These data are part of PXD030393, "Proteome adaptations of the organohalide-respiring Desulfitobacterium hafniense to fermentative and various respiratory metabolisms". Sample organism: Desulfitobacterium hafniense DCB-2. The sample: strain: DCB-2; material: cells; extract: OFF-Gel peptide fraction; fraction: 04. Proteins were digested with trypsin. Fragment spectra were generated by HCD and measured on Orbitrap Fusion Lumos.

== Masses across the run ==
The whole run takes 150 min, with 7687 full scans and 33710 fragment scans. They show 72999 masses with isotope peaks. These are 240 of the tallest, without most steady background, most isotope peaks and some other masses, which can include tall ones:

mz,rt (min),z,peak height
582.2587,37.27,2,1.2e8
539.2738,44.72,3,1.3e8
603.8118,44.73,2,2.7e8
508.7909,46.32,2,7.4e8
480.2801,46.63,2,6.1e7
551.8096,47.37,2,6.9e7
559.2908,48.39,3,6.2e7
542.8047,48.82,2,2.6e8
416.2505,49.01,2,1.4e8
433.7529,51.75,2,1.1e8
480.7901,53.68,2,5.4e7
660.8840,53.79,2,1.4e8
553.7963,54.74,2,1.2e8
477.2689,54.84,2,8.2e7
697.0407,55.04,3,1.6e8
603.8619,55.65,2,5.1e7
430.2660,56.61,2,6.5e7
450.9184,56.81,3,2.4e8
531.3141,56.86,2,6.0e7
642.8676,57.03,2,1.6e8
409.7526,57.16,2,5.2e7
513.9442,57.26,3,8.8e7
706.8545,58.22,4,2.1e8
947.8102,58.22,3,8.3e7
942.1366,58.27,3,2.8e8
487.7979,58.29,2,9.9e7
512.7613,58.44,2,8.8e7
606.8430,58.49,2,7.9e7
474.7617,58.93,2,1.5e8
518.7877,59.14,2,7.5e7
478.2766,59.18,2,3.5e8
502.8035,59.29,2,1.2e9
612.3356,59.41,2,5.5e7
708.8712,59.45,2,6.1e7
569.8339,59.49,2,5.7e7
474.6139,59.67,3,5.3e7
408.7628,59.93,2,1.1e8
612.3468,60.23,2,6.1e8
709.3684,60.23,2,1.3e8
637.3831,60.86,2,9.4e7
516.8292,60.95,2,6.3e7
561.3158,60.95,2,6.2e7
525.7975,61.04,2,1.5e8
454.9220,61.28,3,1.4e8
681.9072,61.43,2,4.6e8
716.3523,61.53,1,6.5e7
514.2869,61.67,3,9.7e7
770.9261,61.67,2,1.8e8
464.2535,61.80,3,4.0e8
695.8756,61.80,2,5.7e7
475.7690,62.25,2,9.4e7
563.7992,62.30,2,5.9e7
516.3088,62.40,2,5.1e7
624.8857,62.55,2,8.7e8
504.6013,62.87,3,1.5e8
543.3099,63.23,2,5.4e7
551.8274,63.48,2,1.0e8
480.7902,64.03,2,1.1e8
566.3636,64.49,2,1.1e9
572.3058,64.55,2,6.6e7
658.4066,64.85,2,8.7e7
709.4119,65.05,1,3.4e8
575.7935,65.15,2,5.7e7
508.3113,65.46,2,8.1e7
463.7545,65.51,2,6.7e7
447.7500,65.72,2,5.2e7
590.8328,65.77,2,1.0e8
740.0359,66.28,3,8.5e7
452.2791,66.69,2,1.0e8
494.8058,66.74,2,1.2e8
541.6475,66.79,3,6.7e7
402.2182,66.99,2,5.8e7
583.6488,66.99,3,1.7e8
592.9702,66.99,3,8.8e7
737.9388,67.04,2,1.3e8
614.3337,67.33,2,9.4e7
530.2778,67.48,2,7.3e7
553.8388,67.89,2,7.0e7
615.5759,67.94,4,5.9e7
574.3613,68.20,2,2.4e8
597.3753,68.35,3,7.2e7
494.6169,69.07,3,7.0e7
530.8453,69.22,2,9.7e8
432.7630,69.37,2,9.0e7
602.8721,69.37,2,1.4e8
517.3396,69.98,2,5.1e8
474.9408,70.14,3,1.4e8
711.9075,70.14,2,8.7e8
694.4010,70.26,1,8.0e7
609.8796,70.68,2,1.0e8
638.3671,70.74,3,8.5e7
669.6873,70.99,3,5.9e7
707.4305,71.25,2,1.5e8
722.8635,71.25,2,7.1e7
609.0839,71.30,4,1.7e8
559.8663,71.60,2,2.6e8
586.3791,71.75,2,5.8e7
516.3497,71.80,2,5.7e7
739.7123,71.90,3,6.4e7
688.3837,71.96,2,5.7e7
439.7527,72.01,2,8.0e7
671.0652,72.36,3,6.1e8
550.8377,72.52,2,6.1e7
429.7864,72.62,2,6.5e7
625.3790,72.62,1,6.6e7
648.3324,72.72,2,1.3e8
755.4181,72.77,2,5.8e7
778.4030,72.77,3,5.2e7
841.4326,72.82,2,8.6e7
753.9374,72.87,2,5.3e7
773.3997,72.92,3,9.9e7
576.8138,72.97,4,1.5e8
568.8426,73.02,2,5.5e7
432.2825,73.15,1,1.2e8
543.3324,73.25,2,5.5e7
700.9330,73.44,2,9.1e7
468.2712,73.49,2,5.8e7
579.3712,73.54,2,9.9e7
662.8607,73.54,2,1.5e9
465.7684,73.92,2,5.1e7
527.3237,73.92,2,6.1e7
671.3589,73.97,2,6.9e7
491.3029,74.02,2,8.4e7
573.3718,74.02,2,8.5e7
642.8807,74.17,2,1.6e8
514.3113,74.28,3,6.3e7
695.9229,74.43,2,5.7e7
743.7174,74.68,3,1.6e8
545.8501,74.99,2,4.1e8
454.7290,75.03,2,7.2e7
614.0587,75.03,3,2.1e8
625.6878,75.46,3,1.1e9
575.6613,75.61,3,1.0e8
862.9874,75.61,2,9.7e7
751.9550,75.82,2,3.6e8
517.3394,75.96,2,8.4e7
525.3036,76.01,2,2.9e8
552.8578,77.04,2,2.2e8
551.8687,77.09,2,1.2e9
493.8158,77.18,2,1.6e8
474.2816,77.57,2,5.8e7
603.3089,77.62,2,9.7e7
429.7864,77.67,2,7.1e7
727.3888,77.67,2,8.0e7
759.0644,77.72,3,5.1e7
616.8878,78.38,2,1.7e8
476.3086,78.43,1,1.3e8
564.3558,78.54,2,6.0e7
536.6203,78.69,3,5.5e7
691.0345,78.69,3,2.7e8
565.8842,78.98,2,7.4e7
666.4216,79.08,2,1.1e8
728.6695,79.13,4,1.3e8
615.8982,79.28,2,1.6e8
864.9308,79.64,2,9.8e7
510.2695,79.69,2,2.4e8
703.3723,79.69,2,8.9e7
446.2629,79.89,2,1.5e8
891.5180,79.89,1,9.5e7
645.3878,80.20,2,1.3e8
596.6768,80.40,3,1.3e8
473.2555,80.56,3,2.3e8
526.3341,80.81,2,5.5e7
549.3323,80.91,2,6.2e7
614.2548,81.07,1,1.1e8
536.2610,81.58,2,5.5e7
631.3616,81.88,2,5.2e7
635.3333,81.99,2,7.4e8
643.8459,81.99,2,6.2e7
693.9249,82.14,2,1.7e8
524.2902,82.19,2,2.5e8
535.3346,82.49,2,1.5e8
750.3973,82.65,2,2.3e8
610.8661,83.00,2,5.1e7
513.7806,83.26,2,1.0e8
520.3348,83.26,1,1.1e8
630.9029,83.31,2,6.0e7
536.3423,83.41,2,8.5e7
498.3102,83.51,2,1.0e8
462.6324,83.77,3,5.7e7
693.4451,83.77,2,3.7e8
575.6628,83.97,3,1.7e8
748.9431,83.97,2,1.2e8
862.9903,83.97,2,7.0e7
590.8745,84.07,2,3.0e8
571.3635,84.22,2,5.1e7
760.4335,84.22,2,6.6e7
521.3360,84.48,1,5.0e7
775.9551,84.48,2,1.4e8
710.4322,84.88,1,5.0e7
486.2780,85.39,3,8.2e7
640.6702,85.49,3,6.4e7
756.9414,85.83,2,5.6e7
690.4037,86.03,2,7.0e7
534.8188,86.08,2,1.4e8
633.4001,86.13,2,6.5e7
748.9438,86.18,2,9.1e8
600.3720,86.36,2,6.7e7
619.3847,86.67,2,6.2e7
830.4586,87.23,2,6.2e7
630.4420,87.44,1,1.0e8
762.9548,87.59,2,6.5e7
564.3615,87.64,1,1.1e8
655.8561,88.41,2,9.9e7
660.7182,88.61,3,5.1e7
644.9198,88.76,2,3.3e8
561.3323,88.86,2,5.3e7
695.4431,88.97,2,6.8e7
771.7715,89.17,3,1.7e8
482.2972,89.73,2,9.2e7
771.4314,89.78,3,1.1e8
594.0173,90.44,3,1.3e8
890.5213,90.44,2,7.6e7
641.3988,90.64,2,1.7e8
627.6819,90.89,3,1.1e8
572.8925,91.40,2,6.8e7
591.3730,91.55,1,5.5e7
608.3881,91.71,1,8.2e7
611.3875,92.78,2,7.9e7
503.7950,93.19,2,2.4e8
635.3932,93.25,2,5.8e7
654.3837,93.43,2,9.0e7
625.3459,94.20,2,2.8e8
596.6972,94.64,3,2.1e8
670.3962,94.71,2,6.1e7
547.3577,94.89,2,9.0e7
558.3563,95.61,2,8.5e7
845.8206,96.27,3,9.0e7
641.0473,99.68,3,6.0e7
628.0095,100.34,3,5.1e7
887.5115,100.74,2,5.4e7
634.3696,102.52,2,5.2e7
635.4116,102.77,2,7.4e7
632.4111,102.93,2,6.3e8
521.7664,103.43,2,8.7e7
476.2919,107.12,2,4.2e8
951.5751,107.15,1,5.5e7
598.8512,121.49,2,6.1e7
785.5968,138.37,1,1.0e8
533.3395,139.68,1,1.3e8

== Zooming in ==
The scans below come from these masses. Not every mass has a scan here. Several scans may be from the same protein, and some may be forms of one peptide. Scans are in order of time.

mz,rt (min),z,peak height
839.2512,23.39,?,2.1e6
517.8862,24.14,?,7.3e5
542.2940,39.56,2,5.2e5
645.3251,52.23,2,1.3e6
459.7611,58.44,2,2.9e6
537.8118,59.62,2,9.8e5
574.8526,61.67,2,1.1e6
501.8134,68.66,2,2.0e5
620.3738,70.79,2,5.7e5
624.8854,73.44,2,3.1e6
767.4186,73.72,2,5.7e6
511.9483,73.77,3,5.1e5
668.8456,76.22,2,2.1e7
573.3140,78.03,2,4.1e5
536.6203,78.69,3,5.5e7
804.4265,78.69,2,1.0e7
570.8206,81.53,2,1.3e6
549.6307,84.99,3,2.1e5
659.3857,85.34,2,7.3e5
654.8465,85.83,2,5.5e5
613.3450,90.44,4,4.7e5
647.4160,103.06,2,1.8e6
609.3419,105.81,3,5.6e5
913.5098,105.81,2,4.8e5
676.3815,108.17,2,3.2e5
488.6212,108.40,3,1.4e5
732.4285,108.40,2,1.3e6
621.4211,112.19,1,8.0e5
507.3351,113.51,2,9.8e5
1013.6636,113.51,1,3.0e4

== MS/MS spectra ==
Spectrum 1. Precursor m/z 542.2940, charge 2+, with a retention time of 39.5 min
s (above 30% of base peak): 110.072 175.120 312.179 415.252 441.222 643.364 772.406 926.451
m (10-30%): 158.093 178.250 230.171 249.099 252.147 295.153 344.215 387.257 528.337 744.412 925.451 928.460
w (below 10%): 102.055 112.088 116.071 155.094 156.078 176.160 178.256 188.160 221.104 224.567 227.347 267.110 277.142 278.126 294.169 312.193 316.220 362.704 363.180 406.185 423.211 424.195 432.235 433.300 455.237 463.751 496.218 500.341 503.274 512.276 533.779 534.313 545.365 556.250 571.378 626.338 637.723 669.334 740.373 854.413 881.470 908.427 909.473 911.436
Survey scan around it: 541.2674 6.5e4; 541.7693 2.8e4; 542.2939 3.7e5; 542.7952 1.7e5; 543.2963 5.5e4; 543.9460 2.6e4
Shortlist:
1. (+229.16)-NAIDEHR [high]
From: Transcriptional regulator, GntR family (Dhaf_0088, B8FY52)
Peak labels:
102.055,immonium E
110.072,immonium H
112.088,immonium R-NH3
158.093,y1-NH3
175.120,y1
230.171,intact tag
249.099,int EH-H2O
267.110,int EH
294.169,y2-H2O
295.153,y2-NH3
312.179,y2
316.220,a1
344.215,b1
387.257,a2
415.252,b2
423.211,y3-H2O
424.195,y3-NH3
441.222,y3
455.237,b6^2
500.341,a3
528.337,b3
533.779,p-NH3^2
556.250,y4
626.338,b4-NH3
643.364,b4
669.334,y5
740.373,y6
744.412,a5
772.406,b5
881.470,a6
909.473,b6

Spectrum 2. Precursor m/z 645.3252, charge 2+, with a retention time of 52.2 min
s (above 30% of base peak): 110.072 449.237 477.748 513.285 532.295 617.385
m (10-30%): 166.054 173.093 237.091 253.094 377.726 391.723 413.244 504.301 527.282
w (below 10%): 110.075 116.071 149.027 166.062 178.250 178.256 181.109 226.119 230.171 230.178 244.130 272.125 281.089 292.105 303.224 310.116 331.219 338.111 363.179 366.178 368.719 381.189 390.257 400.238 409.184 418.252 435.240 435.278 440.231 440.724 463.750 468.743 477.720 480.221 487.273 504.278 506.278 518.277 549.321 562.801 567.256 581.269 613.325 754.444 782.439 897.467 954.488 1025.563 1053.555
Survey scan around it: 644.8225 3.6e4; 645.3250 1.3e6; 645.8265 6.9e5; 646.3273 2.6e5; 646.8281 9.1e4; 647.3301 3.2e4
Shortlist:
1. (+229.16)-TSNIHDGVAM(+15.99) [high]
From: Peptidase M24 (Dhaf_4587, B8FWU0)
Peak labels:
110.072,immonium H
166.054,y1
173.093,y2-CH4SO
230.171,intact tag
237.091,y2
253.094,int HD
272.125,int DGV
303.224,a1
310.116,int HDG
331.219,b1
366.178,int IHD
390.257,a2
391.723,b5^2
400.238,b2-H2O
409.184,int HDGV
418.252,b2
440.231,b6-H2O^2
440.724,b6-NH3^2
449.237,b6^2
468.743,b7-H2O^2
477.748,b7^2
480.221,y9^2
504.301,a3
518.277,b8-H2O^2
527.282,b8^2
532.295,b3
562.801,b9^2
581.269,y6-CH4SO
613.325,p-CH4SO^2
754.444,a5
782.439,b5
897.467,b6
954.488,b7
1025.563,a8
1053.555,b8

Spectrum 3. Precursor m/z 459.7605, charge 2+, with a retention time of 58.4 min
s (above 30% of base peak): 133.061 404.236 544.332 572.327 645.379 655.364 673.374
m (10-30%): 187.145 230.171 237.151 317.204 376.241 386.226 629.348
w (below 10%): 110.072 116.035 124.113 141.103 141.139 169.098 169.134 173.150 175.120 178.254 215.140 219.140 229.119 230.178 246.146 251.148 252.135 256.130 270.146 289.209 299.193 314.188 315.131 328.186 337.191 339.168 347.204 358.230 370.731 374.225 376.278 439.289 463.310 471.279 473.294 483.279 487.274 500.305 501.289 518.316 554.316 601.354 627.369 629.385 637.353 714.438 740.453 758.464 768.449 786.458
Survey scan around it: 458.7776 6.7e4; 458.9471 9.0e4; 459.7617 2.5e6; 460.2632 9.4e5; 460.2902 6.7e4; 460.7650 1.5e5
Shortlist:
1. (+229.16)-DGVATLN [fairly high]
From: Spore germination protein-like protein (Dhaf_4218, B8FTY3)
Peak labels:
116.035,y1-NH3
133.061,y1
187.145,int TL-CO
215.140,int TL
229.119,y2-NH3
230.171,intact tag
246.146,y2
317.204,a1
374.225,a2
473.294,a3
483.279,b3-H2O
501.289,b3
544.332,a4
554.316,b4-H2O
572.327,b4
645.379,a5
655.364,b5-H2O
673.374,b5
758.464,a6
768.449,b6-H2O
786.458,b6

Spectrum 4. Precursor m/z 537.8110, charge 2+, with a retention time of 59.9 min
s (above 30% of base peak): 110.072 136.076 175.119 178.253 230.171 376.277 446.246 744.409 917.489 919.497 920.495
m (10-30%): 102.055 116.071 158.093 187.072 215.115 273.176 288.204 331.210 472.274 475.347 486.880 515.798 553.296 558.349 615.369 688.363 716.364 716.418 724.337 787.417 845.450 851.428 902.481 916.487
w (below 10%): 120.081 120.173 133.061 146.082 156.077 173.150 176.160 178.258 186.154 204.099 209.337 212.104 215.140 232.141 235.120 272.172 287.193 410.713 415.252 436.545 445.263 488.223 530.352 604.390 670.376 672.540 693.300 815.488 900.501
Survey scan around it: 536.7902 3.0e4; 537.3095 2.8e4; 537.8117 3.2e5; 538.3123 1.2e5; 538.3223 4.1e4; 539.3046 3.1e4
Shortlist:
1. (+229.16)-TGGLGEVGR [high]
From: Glycogen synthase (glgA, B8G1G3)
Peak labels:
102.055,immonium E
158.093,y1-NH3
175.119,y1
215.115,y2-NH3
230.171,intact tag
232.141,y2
331.210,y3
445.263,b3
530.352,a4
558.349,b4
615.369,b5
716.418,a6
744.409,b6
900.501,b8

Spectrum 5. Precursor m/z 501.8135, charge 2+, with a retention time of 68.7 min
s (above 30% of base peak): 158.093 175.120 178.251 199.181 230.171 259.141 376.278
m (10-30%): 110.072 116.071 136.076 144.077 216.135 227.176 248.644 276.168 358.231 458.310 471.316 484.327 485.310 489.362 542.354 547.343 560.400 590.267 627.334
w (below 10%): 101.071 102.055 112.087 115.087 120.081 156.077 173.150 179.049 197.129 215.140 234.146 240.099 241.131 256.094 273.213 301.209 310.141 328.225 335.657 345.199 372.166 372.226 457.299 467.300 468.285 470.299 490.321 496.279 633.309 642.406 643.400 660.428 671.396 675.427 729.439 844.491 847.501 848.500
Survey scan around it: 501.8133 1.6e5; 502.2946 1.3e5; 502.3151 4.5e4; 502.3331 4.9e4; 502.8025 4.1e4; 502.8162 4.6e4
Shortlist:
1. (+229.16)-AVLESVR [low]
From: Glycogen synthase (glgA, B8G1G3), if the peptide is right
Peak labels:
102.055,immonium E
112.087,immonium R-NH3
158.093,y1-NH3
175.120,y1
230.171,intact tag
273.213,a1
301.209,b1
642.406,b4
729.439,b5

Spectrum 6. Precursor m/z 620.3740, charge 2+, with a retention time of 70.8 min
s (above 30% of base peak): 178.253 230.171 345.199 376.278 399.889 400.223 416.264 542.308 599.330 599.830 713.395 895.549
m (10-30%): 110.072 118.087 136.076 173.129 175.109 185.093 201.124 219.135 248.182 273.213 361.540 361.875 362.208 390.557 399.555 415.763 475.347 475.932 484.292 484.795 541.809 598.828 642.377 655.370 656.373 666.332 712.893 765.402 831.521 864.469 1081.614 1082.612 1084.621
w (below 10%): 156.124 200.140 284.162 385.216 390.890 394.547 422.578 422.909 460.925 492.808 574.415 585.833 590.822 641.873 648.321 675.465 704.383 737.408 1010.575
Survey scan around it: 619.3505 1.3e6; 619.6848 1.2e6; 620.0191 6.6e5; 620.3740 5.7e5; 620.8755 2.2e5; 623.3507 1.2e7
Shortlist:
1. (+229.16)-N(+0.98)GYTVVK(+229.16) [high]
From: Methionine aminopeptidase (map, B8FQ36)
Peak labels:
136.076,immonium Y
230.171,intact tag
345.199,b1
376.278,y1
475.347,y2
574.415,y3
648.321,b4-H2O
666.332,b4
675.465,y4
737.408,a5
765.402,b5
864.469,b6
895.549,y6

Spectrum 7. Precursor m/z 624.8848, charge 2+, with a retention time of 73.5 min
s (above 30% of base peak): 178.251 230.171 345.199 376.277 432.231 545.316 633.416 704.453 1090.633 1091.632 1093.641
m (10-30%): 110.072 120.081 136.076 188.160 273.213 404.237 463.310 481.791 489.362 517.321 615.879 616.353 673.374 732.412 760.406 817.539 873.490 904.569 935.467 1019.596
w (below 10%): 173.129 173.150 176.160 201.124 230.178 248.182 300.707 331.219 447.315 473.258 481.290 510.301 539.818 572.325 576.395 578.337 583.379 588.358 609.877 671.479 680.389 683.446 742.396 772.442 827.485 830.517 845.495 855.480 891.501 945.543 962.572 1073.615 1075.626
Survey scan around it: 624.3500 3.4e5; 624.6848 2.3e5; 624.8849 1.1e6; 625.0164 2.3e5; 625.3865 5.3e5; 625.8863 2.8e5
Shortlist:
1. (+229.16)-DSLAGSIK(+229.16) [high]
From: Amidohydrolase (Dhaf_4224, B8FUG1)
Peak labels:
173.129,int SL-CO
201.124,int SL
230.171,intact tag
345.199,b1
376.277,y1
404.237,a2
432.231,b2
489.362,y2
517.321,a3
545.316,b3
576.395,y3
588.358,a4
615.879,p-H2O^2
616.353,b4
633.416,y4
673.374,b5
704.453,y5
732.412,a6
742.396,b6-H2O
760.406,b6
817.539,y6
845.495,a7
855.480,b7-H2O
873.490,b7
904.569,y7

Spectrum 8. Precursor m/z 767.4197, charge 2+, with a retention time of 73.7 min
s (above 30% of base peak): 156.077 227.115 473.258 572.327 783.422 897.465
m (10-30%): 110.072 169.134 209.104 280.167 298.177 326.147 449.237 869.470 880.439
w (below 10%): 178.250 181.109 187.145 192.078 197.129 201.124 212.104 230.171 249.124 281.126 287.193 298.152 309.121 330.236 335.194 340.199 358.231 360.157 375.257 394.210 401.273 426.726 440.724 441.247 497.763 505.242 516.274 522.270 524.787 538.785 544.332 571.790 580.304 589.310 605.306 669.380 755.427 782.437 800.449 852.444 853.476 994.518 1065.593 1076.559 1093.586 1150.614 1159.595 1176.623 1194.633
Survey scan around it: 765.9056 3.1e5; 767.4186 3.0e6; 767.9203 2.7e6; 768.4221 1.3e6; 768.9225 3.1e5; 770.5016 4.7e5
Shortlist:
1. (+229.16)-GADVPNNPVTIAH [high]
From: Peptidase M24 (Dhaf_4587, B8FWU0)
Peak labels:
110.072,immonium H
156.077,y1
169.134,int VP-CO
197.129,int VP
201.124,int VT
209.104,y2-H2O
212.104,int PN
227.115,y2
230.171,intact tag
280.167,int PVT-H2O
287.193,b1
298.177,int PVT
326.147,int PNN
330.236,a2
340.199,y3
358.231,b2
441.247,y4
473.258,b3
522.270,int PNNPV
544.332,a4
572.327,b4
669.380,b5
755.427,a6
783.422,b6
869.470,a7
880.439,b7-NH3
897.465,b7
994.518,b8
1065.593,a9
1076.559,b9-NH3
1093.586,b9
1194.633,b10

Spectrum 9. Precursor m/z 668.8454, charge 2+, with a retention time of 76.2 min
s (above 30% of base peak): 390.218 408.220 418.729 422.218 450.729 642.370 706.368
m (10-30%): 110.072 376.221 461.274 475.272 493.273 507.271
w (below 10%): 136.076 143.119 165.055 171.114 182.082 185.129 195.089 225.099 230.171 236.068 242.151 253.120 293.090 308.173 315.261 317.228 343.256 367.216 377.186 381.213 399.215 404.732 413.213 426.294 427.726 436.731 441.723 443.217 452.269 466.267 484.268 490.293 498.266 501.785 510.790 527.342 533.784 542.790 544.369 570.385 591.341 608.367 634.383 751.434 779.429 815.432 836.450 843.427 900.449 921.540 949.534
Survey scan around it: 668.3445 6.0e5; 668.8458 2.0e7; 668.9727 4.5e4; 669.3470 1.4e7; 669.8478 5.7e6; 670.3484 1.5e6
Shortlist:
1. (+229.16)-LM(+15.99)TDHGLAAY [high]
From: Peptidase M24 (Dhaf_4587, B8FWU0)
Peak labels:
110.072,immonium H
136.076,immonium Y
143.119,int GL-CO
171.114,int GL
182.082,y1
185.129,int LA
195.089,int HG
230.171,intact tag
242.151,int GLA
253.120,y2
308.173,int HGL
315.261,a1
343.256,b1
413.213,b5-H2O^2
422.218,b5^2
426.294,b2-CH4SO
441.723,b6-H2O^2
450.729,b6^2
490.293,b2
498.266,b7-H2O^2
507.271,b7^2
527.342,b3-CH4SO
533.784,b8-H2O^2
542.790,b8^2
591.341,b3
642.370,b4-CH4SO
706.368,b4
779.429,b5-CH4SO
815.432,a5
836.450,b6-CH4SO
843.427,b5
900.449,b6
949.534,b7-CH4SO

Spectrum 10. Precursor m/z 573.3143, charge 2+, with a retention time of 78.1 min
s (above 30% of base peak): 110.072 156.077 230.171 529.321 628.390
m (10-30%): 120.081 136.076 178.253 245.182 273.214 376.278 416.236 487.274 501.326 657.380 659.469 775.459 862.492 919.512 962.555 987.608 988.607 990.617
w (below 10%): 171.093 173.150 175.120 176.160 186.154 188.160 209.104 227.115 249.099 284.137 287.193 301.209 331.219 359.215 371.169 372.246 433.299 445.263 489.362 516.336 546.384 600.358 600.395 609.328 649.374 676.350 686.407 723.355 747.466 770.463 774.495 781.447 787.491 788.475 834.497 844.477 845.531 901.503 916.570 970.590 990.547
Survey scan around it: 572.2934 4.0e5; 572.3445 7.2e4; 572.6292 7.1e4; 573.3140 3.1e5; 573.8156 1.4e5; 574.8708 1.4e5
Shortlist:
1. (+229.16)-EGLVFSGAH [high]
From: Probable nitronate monooxygenase (Dhaf_3815, B8FRS1)
Peak labels:
110.072,immonium H
120.081,immonium F
156.077,y1
209.104,y2-H2O
227.115,y2
230.171,intact tag
284.137,y3
331.219,a1
359.215,b1
371.169,y4
416.236,b2
501.326,a3
529.321,b3
600.395,a4
628.390,b4
747.466,a5
775.459,b5
834.497,a6
844.477,b6-H2O
862.492,b6
901.503,b7-H2O
919.512,b7
962.555,a8
990.547,b8

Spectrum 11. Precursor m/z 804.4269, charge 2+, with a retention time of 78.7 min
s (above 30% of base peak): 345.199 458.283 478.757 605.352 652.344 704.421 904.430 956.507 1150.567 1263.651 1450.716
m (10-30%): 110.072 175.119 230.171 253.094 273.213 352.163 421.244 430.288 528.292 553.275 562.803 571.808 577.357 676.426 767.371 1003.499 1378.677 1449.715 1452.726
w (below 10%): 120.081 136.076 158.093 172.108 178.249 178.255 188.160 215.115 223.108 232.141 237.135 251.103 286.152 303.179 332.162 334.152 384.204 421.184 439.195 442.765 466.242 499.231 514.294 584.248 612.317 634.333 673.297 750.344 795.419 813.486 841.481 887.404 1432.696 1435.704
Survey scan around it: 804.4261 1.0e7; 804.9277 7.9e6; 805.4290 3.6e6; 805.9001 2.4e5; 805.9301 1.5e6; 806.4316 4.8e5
Shortlist:
1. (+229.16)-DIFVHDVSYAGR [high]
From: Peptidase M24 (Dhaf_4587, B8FWU0)
Peak labels:
110.072,immonium H
120.081,immonium F
136.076,immonium Y
158.093,y1-NH3
175.119,y1
215.115,y2-NH3
223.108,int SY-CO
230.171,intact tag
232.141,y2
237.135,int VH
251.103,int SY
253.094,int HD
286.152,y3-NH3
303.179,y3
345.199,b1
352.163,int VHD
384.204,int FVH
430.288,a2
439.195,int HDVS
458.283,b2
466.242,y4
478.757,b6^2
499.231,int FVHD
528.292,b7^2
553.275,y5
562.803,b8-H2O^2
571.808,b8^2
577.357,a3
605.352,b3
634.333,y6-H2O
652.344,y6
676.426,a4
704.421,b4
750.344,y7-NH3
767.371,y7
795.419,p-H2O^2
813.486,a5
841.481,b5
887.404,y8-NH3
904.430,y8
956.507,b6
1003.499,y9
1150.567,y10
1263.651,y11

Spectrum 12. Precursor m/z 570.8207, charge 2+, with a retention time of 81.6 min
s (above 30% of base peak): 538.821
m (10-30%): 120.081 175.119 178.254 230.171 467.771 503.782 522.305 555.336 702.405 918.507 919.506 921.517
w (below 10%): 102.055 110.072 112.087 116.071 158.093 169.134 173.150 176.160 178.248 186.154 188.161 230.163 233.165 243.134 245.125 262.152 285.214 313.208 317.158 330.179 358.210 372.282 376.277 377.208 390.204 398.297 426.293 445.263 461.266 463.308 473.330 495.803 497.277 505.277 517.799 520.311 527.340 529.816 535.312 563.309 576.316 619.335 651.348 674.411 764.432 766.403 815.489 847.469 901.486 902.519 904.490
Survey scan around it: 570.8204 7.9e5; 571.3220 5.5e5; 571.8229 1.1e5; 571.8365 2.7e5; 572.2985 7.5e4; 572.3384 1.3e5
Shortlist:
1. (+229.16)-M(+15.99)LEFISR [high]
From: Cell division topological specificity factor (minE, B8FUT0)
Peak labels:
102.055,immonium E
112.087,immonium R-NH3
120.081,immonium F
158.093,y1-NH3
175.119,y1
230.171,intact tag
245.125,y2-NH3
262.152,y2
358.210,y3-NH3
377.208,b1
426.293,b2-CH4SO
505.277,y4-NH3
522.305,y4
538.821,p-CH4SO^2
555.336,b3-CH4SO
619.335,b3
651.348,y5
702.405,b4-CH4SO
764.432,y6
766.403,b4
815.489,b5-CH4SO
902.519,b6-CH4SO

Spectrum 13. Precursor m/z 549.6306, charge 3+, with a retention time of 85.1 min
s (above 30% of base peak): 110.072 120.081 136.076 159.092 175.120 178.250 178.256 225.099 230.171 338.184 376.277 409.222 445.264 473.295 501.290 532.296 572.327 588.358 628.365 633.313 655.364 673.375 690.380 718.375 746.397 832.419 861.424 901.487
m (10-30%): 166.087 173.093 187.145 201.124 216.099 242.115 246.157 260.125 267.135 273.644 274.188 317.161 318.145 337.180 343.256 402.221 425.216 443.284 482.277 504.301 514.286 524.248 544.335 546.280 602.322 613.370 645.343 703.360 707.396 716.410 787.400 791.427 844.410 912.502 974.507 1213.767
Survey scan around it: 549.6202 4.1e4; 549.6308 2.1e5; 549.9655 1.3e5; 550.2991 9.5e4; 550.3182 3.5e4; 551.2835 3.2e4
Relative to scan 3, the neutral mass is about 728.36 Da heavier. The peaks in common include that scan's b3, b4 and b5. Moved by the same mass: that scan's y1 to 861.424 (y7 here), y2 to 974.507 (y8 here).
Shortlist:
1. (+229.16)-DGVATLN(+0.98)LSHSFR [high]
From: Spore germination protein-like protein (Dhaf_4218, B8FTY3)
Peak labels:
110.072,immonium H
120.081,immonium F
173.093,int AT
175.120,y1
201.124,int LS
225.099,int SH
230.171,intact tag
273.644,y4^2
317.161,y5^2
338.184,int LSH
402.221,b2
409.222,y3
425.216,int LSHS
473.295,a3
501.290,b3
544.335,a4
546.280,y4
572.327,b4
633.313,y5
655.364,b5-H2O
673.375,b5
746.397,y6
861.424,y7
901.487,b7
974.507,y8

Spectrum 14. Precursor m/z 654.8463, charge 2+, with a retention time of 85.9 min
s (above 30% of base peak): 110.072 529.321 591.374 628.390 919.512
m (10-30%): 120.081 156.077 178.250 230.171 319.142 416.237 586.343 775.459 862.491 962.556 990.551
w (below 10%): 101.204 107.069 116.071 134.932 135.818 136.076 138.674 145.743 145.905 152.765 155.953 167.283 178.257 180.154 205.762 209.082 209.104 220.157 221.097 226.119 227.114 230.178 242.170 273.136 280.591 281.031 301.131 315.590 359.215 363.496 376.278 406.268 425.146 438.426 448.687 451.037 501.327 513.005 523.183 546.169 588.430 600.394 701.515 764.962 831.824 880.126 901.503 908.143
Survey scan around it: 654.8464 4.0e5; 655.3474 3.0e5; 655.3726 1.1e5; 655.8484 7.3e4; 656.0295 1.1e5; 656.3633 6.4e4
Relative to scan 10, the neutral mass is about 163.06 Da heavier. Recurring here: scan 10's b1, b2, b3, b4, b5, b6, b7 and b8. Moved by the same mass: scan 10's y1 to 319.142 (y2 here).
Shortlist:
1. (+229.16)-EGLVFSGAHY [high]
From: Probable nitronate monooxygenase (Dhaf_3815, B8FRS1)
Peak labels:
110.072,immonium H
120.081,immonium F
136.076,immonium Y
209.104,int AH
230.171,intact tag
301.131,y2-H2O
319.142,y2
359.215,b1
416.237,b2
501.327,a3
529.321,b3
600.394,a4
628.390,b4
775.459,b5
862.491,b6
901.503,b7-H2O
919.512,b7
962.556,a8
990.551,b8

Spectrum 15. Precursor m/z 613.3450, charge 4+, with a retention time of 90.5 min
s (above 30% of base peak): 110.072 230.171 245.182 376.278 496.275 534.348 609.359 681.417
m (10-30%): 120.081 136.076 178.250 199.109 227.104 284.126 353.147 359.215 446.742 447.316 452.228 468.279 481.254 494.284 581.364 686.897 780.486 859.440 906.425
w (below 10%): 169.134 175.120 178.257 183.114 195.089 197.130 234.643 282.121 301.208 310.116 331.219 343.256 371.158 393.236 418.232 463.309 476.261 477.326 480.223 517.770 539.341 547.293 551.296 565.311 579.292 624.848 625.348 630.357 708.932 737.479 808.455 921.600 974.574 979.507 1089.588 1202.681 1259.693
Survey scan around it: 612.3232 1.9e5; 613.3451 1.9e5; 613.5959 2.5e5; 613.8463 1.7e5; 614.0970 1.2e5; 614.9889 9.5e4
Shortlist:
1. (+229.16)-EHLPEGSVLGLDGHVFSAK(+229.16) [high]
From: Peptidase M24 (Dhaf_4587, B8FWU0)
Peak labels:
110.072,immonium H
120.081,immonium F
195.089,int GH
199.109,int PE-CO
227.104,int PE
230.171,intact tag
284.126,int PEG
310.116,int DGH
331.219,a1
359.215,b1
371.158,int PEGS
376.278,y1
418.232,b5^2
446.742,b6^2
447.316,y2
468.279,a2
481.254,b7-H2O^2
496.275,b2
534.348,y3
581.364,a3
609.359,b3
624.848,b10^2
625.348,b10^2 iso1
630.357,y10^2
681.417,y4
686.897,y11^2
780.486,y5
808.455,y14^2
974.574,y7
979.507,b7
1089.588,y8
1202.681,y9
1259.693,y10

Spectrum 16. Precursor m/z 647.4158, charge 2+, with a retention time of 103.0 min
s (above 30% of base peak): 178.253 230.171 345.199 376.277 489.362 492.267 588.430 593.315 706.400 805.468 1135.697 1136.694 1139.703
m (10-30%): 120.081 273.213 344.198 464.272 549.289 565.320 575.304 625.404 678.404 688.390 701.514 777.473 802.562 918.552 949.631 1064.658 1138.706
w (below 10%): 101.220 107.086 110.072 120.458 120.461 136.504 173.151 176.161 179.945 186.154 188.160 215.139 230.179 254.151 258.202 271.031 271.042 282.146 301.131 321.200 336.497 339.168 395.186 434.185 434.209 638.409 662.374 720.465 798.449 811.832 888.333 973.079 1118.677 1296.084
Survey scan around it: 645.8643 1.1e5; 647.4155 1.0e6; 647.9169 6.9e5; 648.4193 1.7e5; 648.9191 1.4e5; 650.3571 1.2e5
Shortlist:
1. (+229.16)-DFTLVLK(+229.16) [high]
From: Peptidase M24 (Dhaf_4587, B8FWU0)
Peak labels:
120.081,immonium F
215.139,int TL
230.171,intact tag
345.199,b1
376.277,y1
464.272,a2
489.362,y2
492.267,b2
565.320,a3
575.304,b3-H2O
588.430,y3
593.315,b3
638.409,p-H2O^2
678.404,a4
688.390,b4-H2O
701.514,y4
706.400,b4
777.473,a5
802.562,y5
805.468,b5
918.552,b6
949.631,y6

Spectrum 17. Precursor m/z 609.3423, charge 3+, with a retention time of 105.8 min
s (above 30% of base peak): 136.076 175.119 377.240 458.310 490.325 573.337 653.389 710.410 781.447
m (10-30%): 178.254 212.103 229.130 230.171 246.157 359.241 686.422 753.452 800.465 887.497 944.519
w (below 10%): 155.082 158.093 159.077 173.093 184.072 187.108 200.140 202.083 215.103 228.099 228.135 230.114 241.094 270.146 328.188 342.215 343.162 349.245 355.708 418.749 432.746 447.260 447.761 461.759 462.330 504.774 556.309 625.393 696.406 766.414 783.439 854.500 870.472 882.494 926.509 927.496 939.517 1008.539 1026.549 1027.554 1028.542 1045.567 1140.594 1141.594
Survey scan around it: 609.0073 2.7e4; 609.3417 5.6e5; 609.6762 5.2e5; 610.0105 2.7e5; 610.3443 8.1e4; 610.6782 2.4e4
Shortlist:
1. (+229.16)-FLYGATGSNLDVLAR [high]
From: Peptidase M24 (Dhaf_4587, B8FWU0)
Peak labels:
136.076,immonium Y
155.082,int AT-H2O
158.093,y1-NH3
159.077,int TG
173.093,int AT
175.119,y1
184.072,int SN-H2O
187.108,int DV-CO
200.140,int NL-CO
202.083,int SN
212.103,int GAT-H2O
215.103,int DV
228.135,int NL
229.130,y2-NH3
230.114,int GAT
230.171,intact tag
246.157,y2
328.188,int LDV
342.215,y3-NH3
343.162,int NLD
349.245,a1
359.241,y3
377.240,b1
458.310,y4
462.330,a2
490.325,b2
556.309,y5-NH3
573.337,y5
625.393,a3
653.389,b3
686.422,y6
710.410,b4
753.452,a5
781.447,b5
783.439,y7-NH3
800.465,y7
854.500,a6
870.472,y8-NH3
882.494,b6
887.497,y8
926.509,y9-H2O
927.496,y9-NH3
939.517,b7
944.519,y9
1008.539,b8-H2O
1026.549,b8
1027.554,y10-H2O
1028.542,y10-NH3
1045.567,y10
1140.594,b9
1141.594,b9 iso1

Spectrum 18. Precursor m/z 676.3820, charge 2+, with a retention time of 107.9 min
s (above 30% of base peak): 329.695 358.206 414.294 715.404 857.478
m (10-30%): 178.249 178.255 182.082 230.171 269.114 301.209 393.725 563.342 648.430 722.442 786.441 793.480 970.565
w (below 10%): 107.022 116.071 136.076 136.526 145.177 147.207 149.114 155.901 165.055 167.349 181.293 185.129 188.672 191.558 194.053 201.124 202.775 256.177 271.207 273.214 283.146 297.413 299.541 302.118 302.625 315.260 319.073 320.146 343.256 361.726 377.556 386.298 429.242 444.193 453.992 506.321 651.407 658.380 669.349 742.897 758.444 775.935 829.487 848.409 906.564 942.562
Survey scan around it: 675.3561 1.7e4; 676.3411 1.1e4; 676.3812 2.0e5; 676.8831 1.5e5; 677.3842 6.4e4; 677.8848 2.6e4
Shortlist:
1. (+229.16)-ALPM(+15.99)GAALLSY [fairly high]
From: Amidohydrolase (Dhaf_4224, B8FUG1)
Peak labels:
136.076,immonium Y
182.082,y1
230.171,intact tag
269.114,y2
273.214,a1
301.209,b1
302.118,int PM(+15.99)G
386.298,a2
414.294,b2
444.193,int PM(+15.99)GAA
651.407,b5-CH4SO
658.380,b4
715.404,b5
722.442,b6-CH4SO
758.444,a6
786.441,b6
793.480,b7-CH4SO
829.487,a7
857.478,b7
906.564,b8-CH4SO
942.562,a8
970.565,b8

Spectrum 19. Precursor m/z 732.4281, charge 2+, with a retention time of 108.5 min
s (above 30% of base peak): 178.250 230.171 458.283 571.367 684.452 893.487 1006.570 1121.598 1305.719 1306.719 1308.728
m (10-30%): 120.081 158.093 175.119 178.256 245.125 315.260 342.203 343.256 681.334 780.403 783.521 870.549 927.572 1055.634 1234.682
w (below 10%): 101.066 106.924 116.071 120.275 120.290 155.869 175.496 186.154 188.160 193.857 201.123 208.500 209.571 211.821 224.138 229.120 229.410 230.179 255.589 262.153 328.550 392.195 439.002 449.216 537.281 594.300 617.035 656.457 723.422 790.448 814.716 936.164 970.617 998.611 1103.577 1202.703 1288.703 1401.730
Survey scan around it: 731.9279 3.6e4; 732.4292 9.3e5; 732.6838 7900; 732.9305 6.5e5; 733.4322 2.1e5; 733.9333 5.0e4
Shortlist:
1. (+229.16)-IDLLVSGAGFSR [high]
From: Probable nitronate monooxygenase (Dhaf_3815, B8FRS1)
Peak labels:
120.081,immonium F
158.093,y1-NH3
175.119,y1
201.123,int DL-CO
229.120,int DL
230.171,intact tag
245.125,y2-NH3
262.153,y2
315.260,a1
342.203,int DLL
343.256,b1
392.195,y3-NH3
449.216,y4-NH3
458.283,b2
537.281,y5
571.367,b3
594.300,y6
656.457,a4
681.334,y7
684.452,b4
723.422,p-H2O^2
780.403,y8
783.521,b5
870.549,b6
893.487,y9
927.572,b7
970.617,a8
998.611,b8
1006.570,y10
1055.634,b9
1121.598,y11
1202.703,b10

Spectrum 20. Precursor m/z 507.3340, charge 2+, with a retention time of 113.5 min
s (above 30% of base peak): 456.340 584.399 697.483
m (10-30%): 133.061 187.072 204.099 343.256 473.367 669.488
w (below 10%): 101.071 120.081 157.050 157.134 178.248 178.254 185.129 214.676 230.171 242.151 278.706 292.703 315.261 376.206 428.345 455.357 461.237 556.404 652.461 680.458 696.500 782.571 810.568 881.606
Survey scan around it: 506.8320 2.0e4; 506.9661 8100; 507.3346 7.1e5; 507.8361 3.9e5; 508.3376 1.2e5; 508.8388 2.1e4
Shortlist:
1. (+229.16)-LIQILAN [high]
From: Transcriptional regulator, GntR family (Dhaf_0088, B8FY52)
Peak labels:
101.071,immonium Q
133.061,y1
157.134,int LA-CO
185.129,int LA
187.072,y2-NH3
204.099,y2
230.171,intact tag
242.151,int IQ
315.261,a1
343.256,b1
428.345,a2
456.340,b2
556.404,a3
584.399,b3
669.488,a4
680.458,b4-NH3
697.483,b4
782.571,a5
810.568,b5
881.606,b6

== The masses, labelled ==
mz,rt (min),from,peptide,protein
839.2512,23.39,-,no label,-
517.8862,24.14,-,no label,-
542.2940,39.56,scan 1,(+229.16)-NAIDEHR,"Transcriptional regulator, GntR family (B8FY52)"
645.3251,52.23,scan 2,(+229.16)-TSNIHDGVAM(+15.99),Peptidase M24 (B8FWU0)
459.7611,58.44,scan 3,(+229.16)-DGVATLN,Spore germination protein-like protein (B8FTY3)
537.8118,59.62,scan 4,(+229.16)-TGGLGEVGR,glgA
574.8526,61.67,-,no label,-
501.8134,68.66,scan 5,(+229.16)-AVLESVR (only a guess),"glgA, if the peptide is right"
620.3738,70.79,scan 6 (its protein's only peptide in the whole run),(+229.16)-N(+0.98)GYTVVK(+229.16),map (rests on one peptide)
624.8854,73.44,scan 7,(+229.16)-DSLAGSIK(+229.16),Amidohydrolase (B8FUG1)
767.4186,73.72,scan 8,(+229.16)-GADVPNNPVTIAH,Peptidase M24 (B8FWU0)
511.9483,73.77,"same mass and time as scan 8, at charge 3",(+229.16)-GADVPNNPVTIAH,Peptidase M24 (B8FWU0)
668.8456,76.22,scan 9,(+229.16)-LM(+15.99)TDHGLAAY,Peptidase M24 (B8FWU0)
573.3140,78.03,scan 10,(+229.16)-EGLVFSGAH,Probable nitronate monooxygenase (B8FRS1)
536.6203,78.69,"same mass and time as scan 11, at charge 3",(+229.16)-DIFVHDVSYAGR,Peptidase M24 (B8FWU0)
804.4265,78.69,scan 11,(+229.16)-DIFVHDVSYAGR,Peptidase M24 (B8FWU0)
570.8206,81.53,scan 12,(+229.16)-M(+15.99)LEFISR,minE
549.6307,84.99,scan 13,(+229.16)-DGVATLN(+0.98)LSHSFR,Spore germination protein-like protein (B8FTY3)
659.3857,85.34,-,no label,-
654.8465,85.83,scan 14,(+229.16)-EGLVFSGAHY,Probable nitronate monooxygenase (B8FRS1)
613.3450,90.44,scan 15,(+229.16)-EHLPEGSVLGLDGHVFSAK(+229.16),Peptidase M24 (B8FWU0)
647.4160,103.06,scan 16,(+229.16)-DFTLVLK(+229.16),Peptidase M24 (B8FWU0)
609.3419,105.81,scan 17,(+229.16)-FLYGATGSNLDVLAR,Peptidase M24 (B8FWU0)
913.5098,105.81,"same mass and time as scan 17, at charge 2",(+229.16)-FLYGATGSNLDVLAR,Peptidase M24 (B8FWU0)
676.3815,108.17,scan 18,(+229.16)-ALPM(+15.99)GAALLSY,Amidohydrolase (B8FUG1)
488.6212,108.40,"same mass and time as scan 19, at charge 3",(+229.16)-IDLLVSGAGFSR,Probable nitronate monooxygenase (B8FRS1)
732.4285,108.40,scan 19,(+229.16)-IDLLVSGAGFSR,Probable nitronate monooxygenase (B8FRS1)
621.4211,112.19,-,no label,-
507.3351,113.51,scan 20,(+229.16)-LIQILAN,"Transcriptional regulator, GntR family (B8FY52)"
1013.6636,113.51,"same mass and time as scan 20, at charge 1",(+229.16)-LIQILAN,"Transcriptional regulator, GntR family (B8FY52)"

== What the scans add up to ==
- Scans 1 and 20: 2 peptides of Transcriptional regulator, GntR family (Dhaf_0088, B8FY52). These scans cover residues 153-159 and 180-186 of its 239 residues.
- Scans 2, 8, 9, 11, 15, 16 and 17: 7 peptides of Peptidase M24 (Dhaf_4587, B8FWU0). These scans cover residues 13-22, 102-120, 156-167, 204-216, 312-321, 423-429 and 439-453 of its 590 residues.
- Scans 3 and 13: 2 peptides of Spore germination protein-like protein (Dhaf_4218, B8FTY3). These scans cover residues 122-134 of its 195 residues.
- Scans 7 and 18: 2 peptides of Amidohydrolase (Dhaf_4224, B8FUG1). These scans cover residues 124-131 and 374-384 of its 391 residues.
- Scans 10, 14 and 19: 3 peptides of Probable nitronate monooxygenase (Dhaf_3815, B8FRS1). These scans cover residues 92-103 and 282-291 of its 314 residues.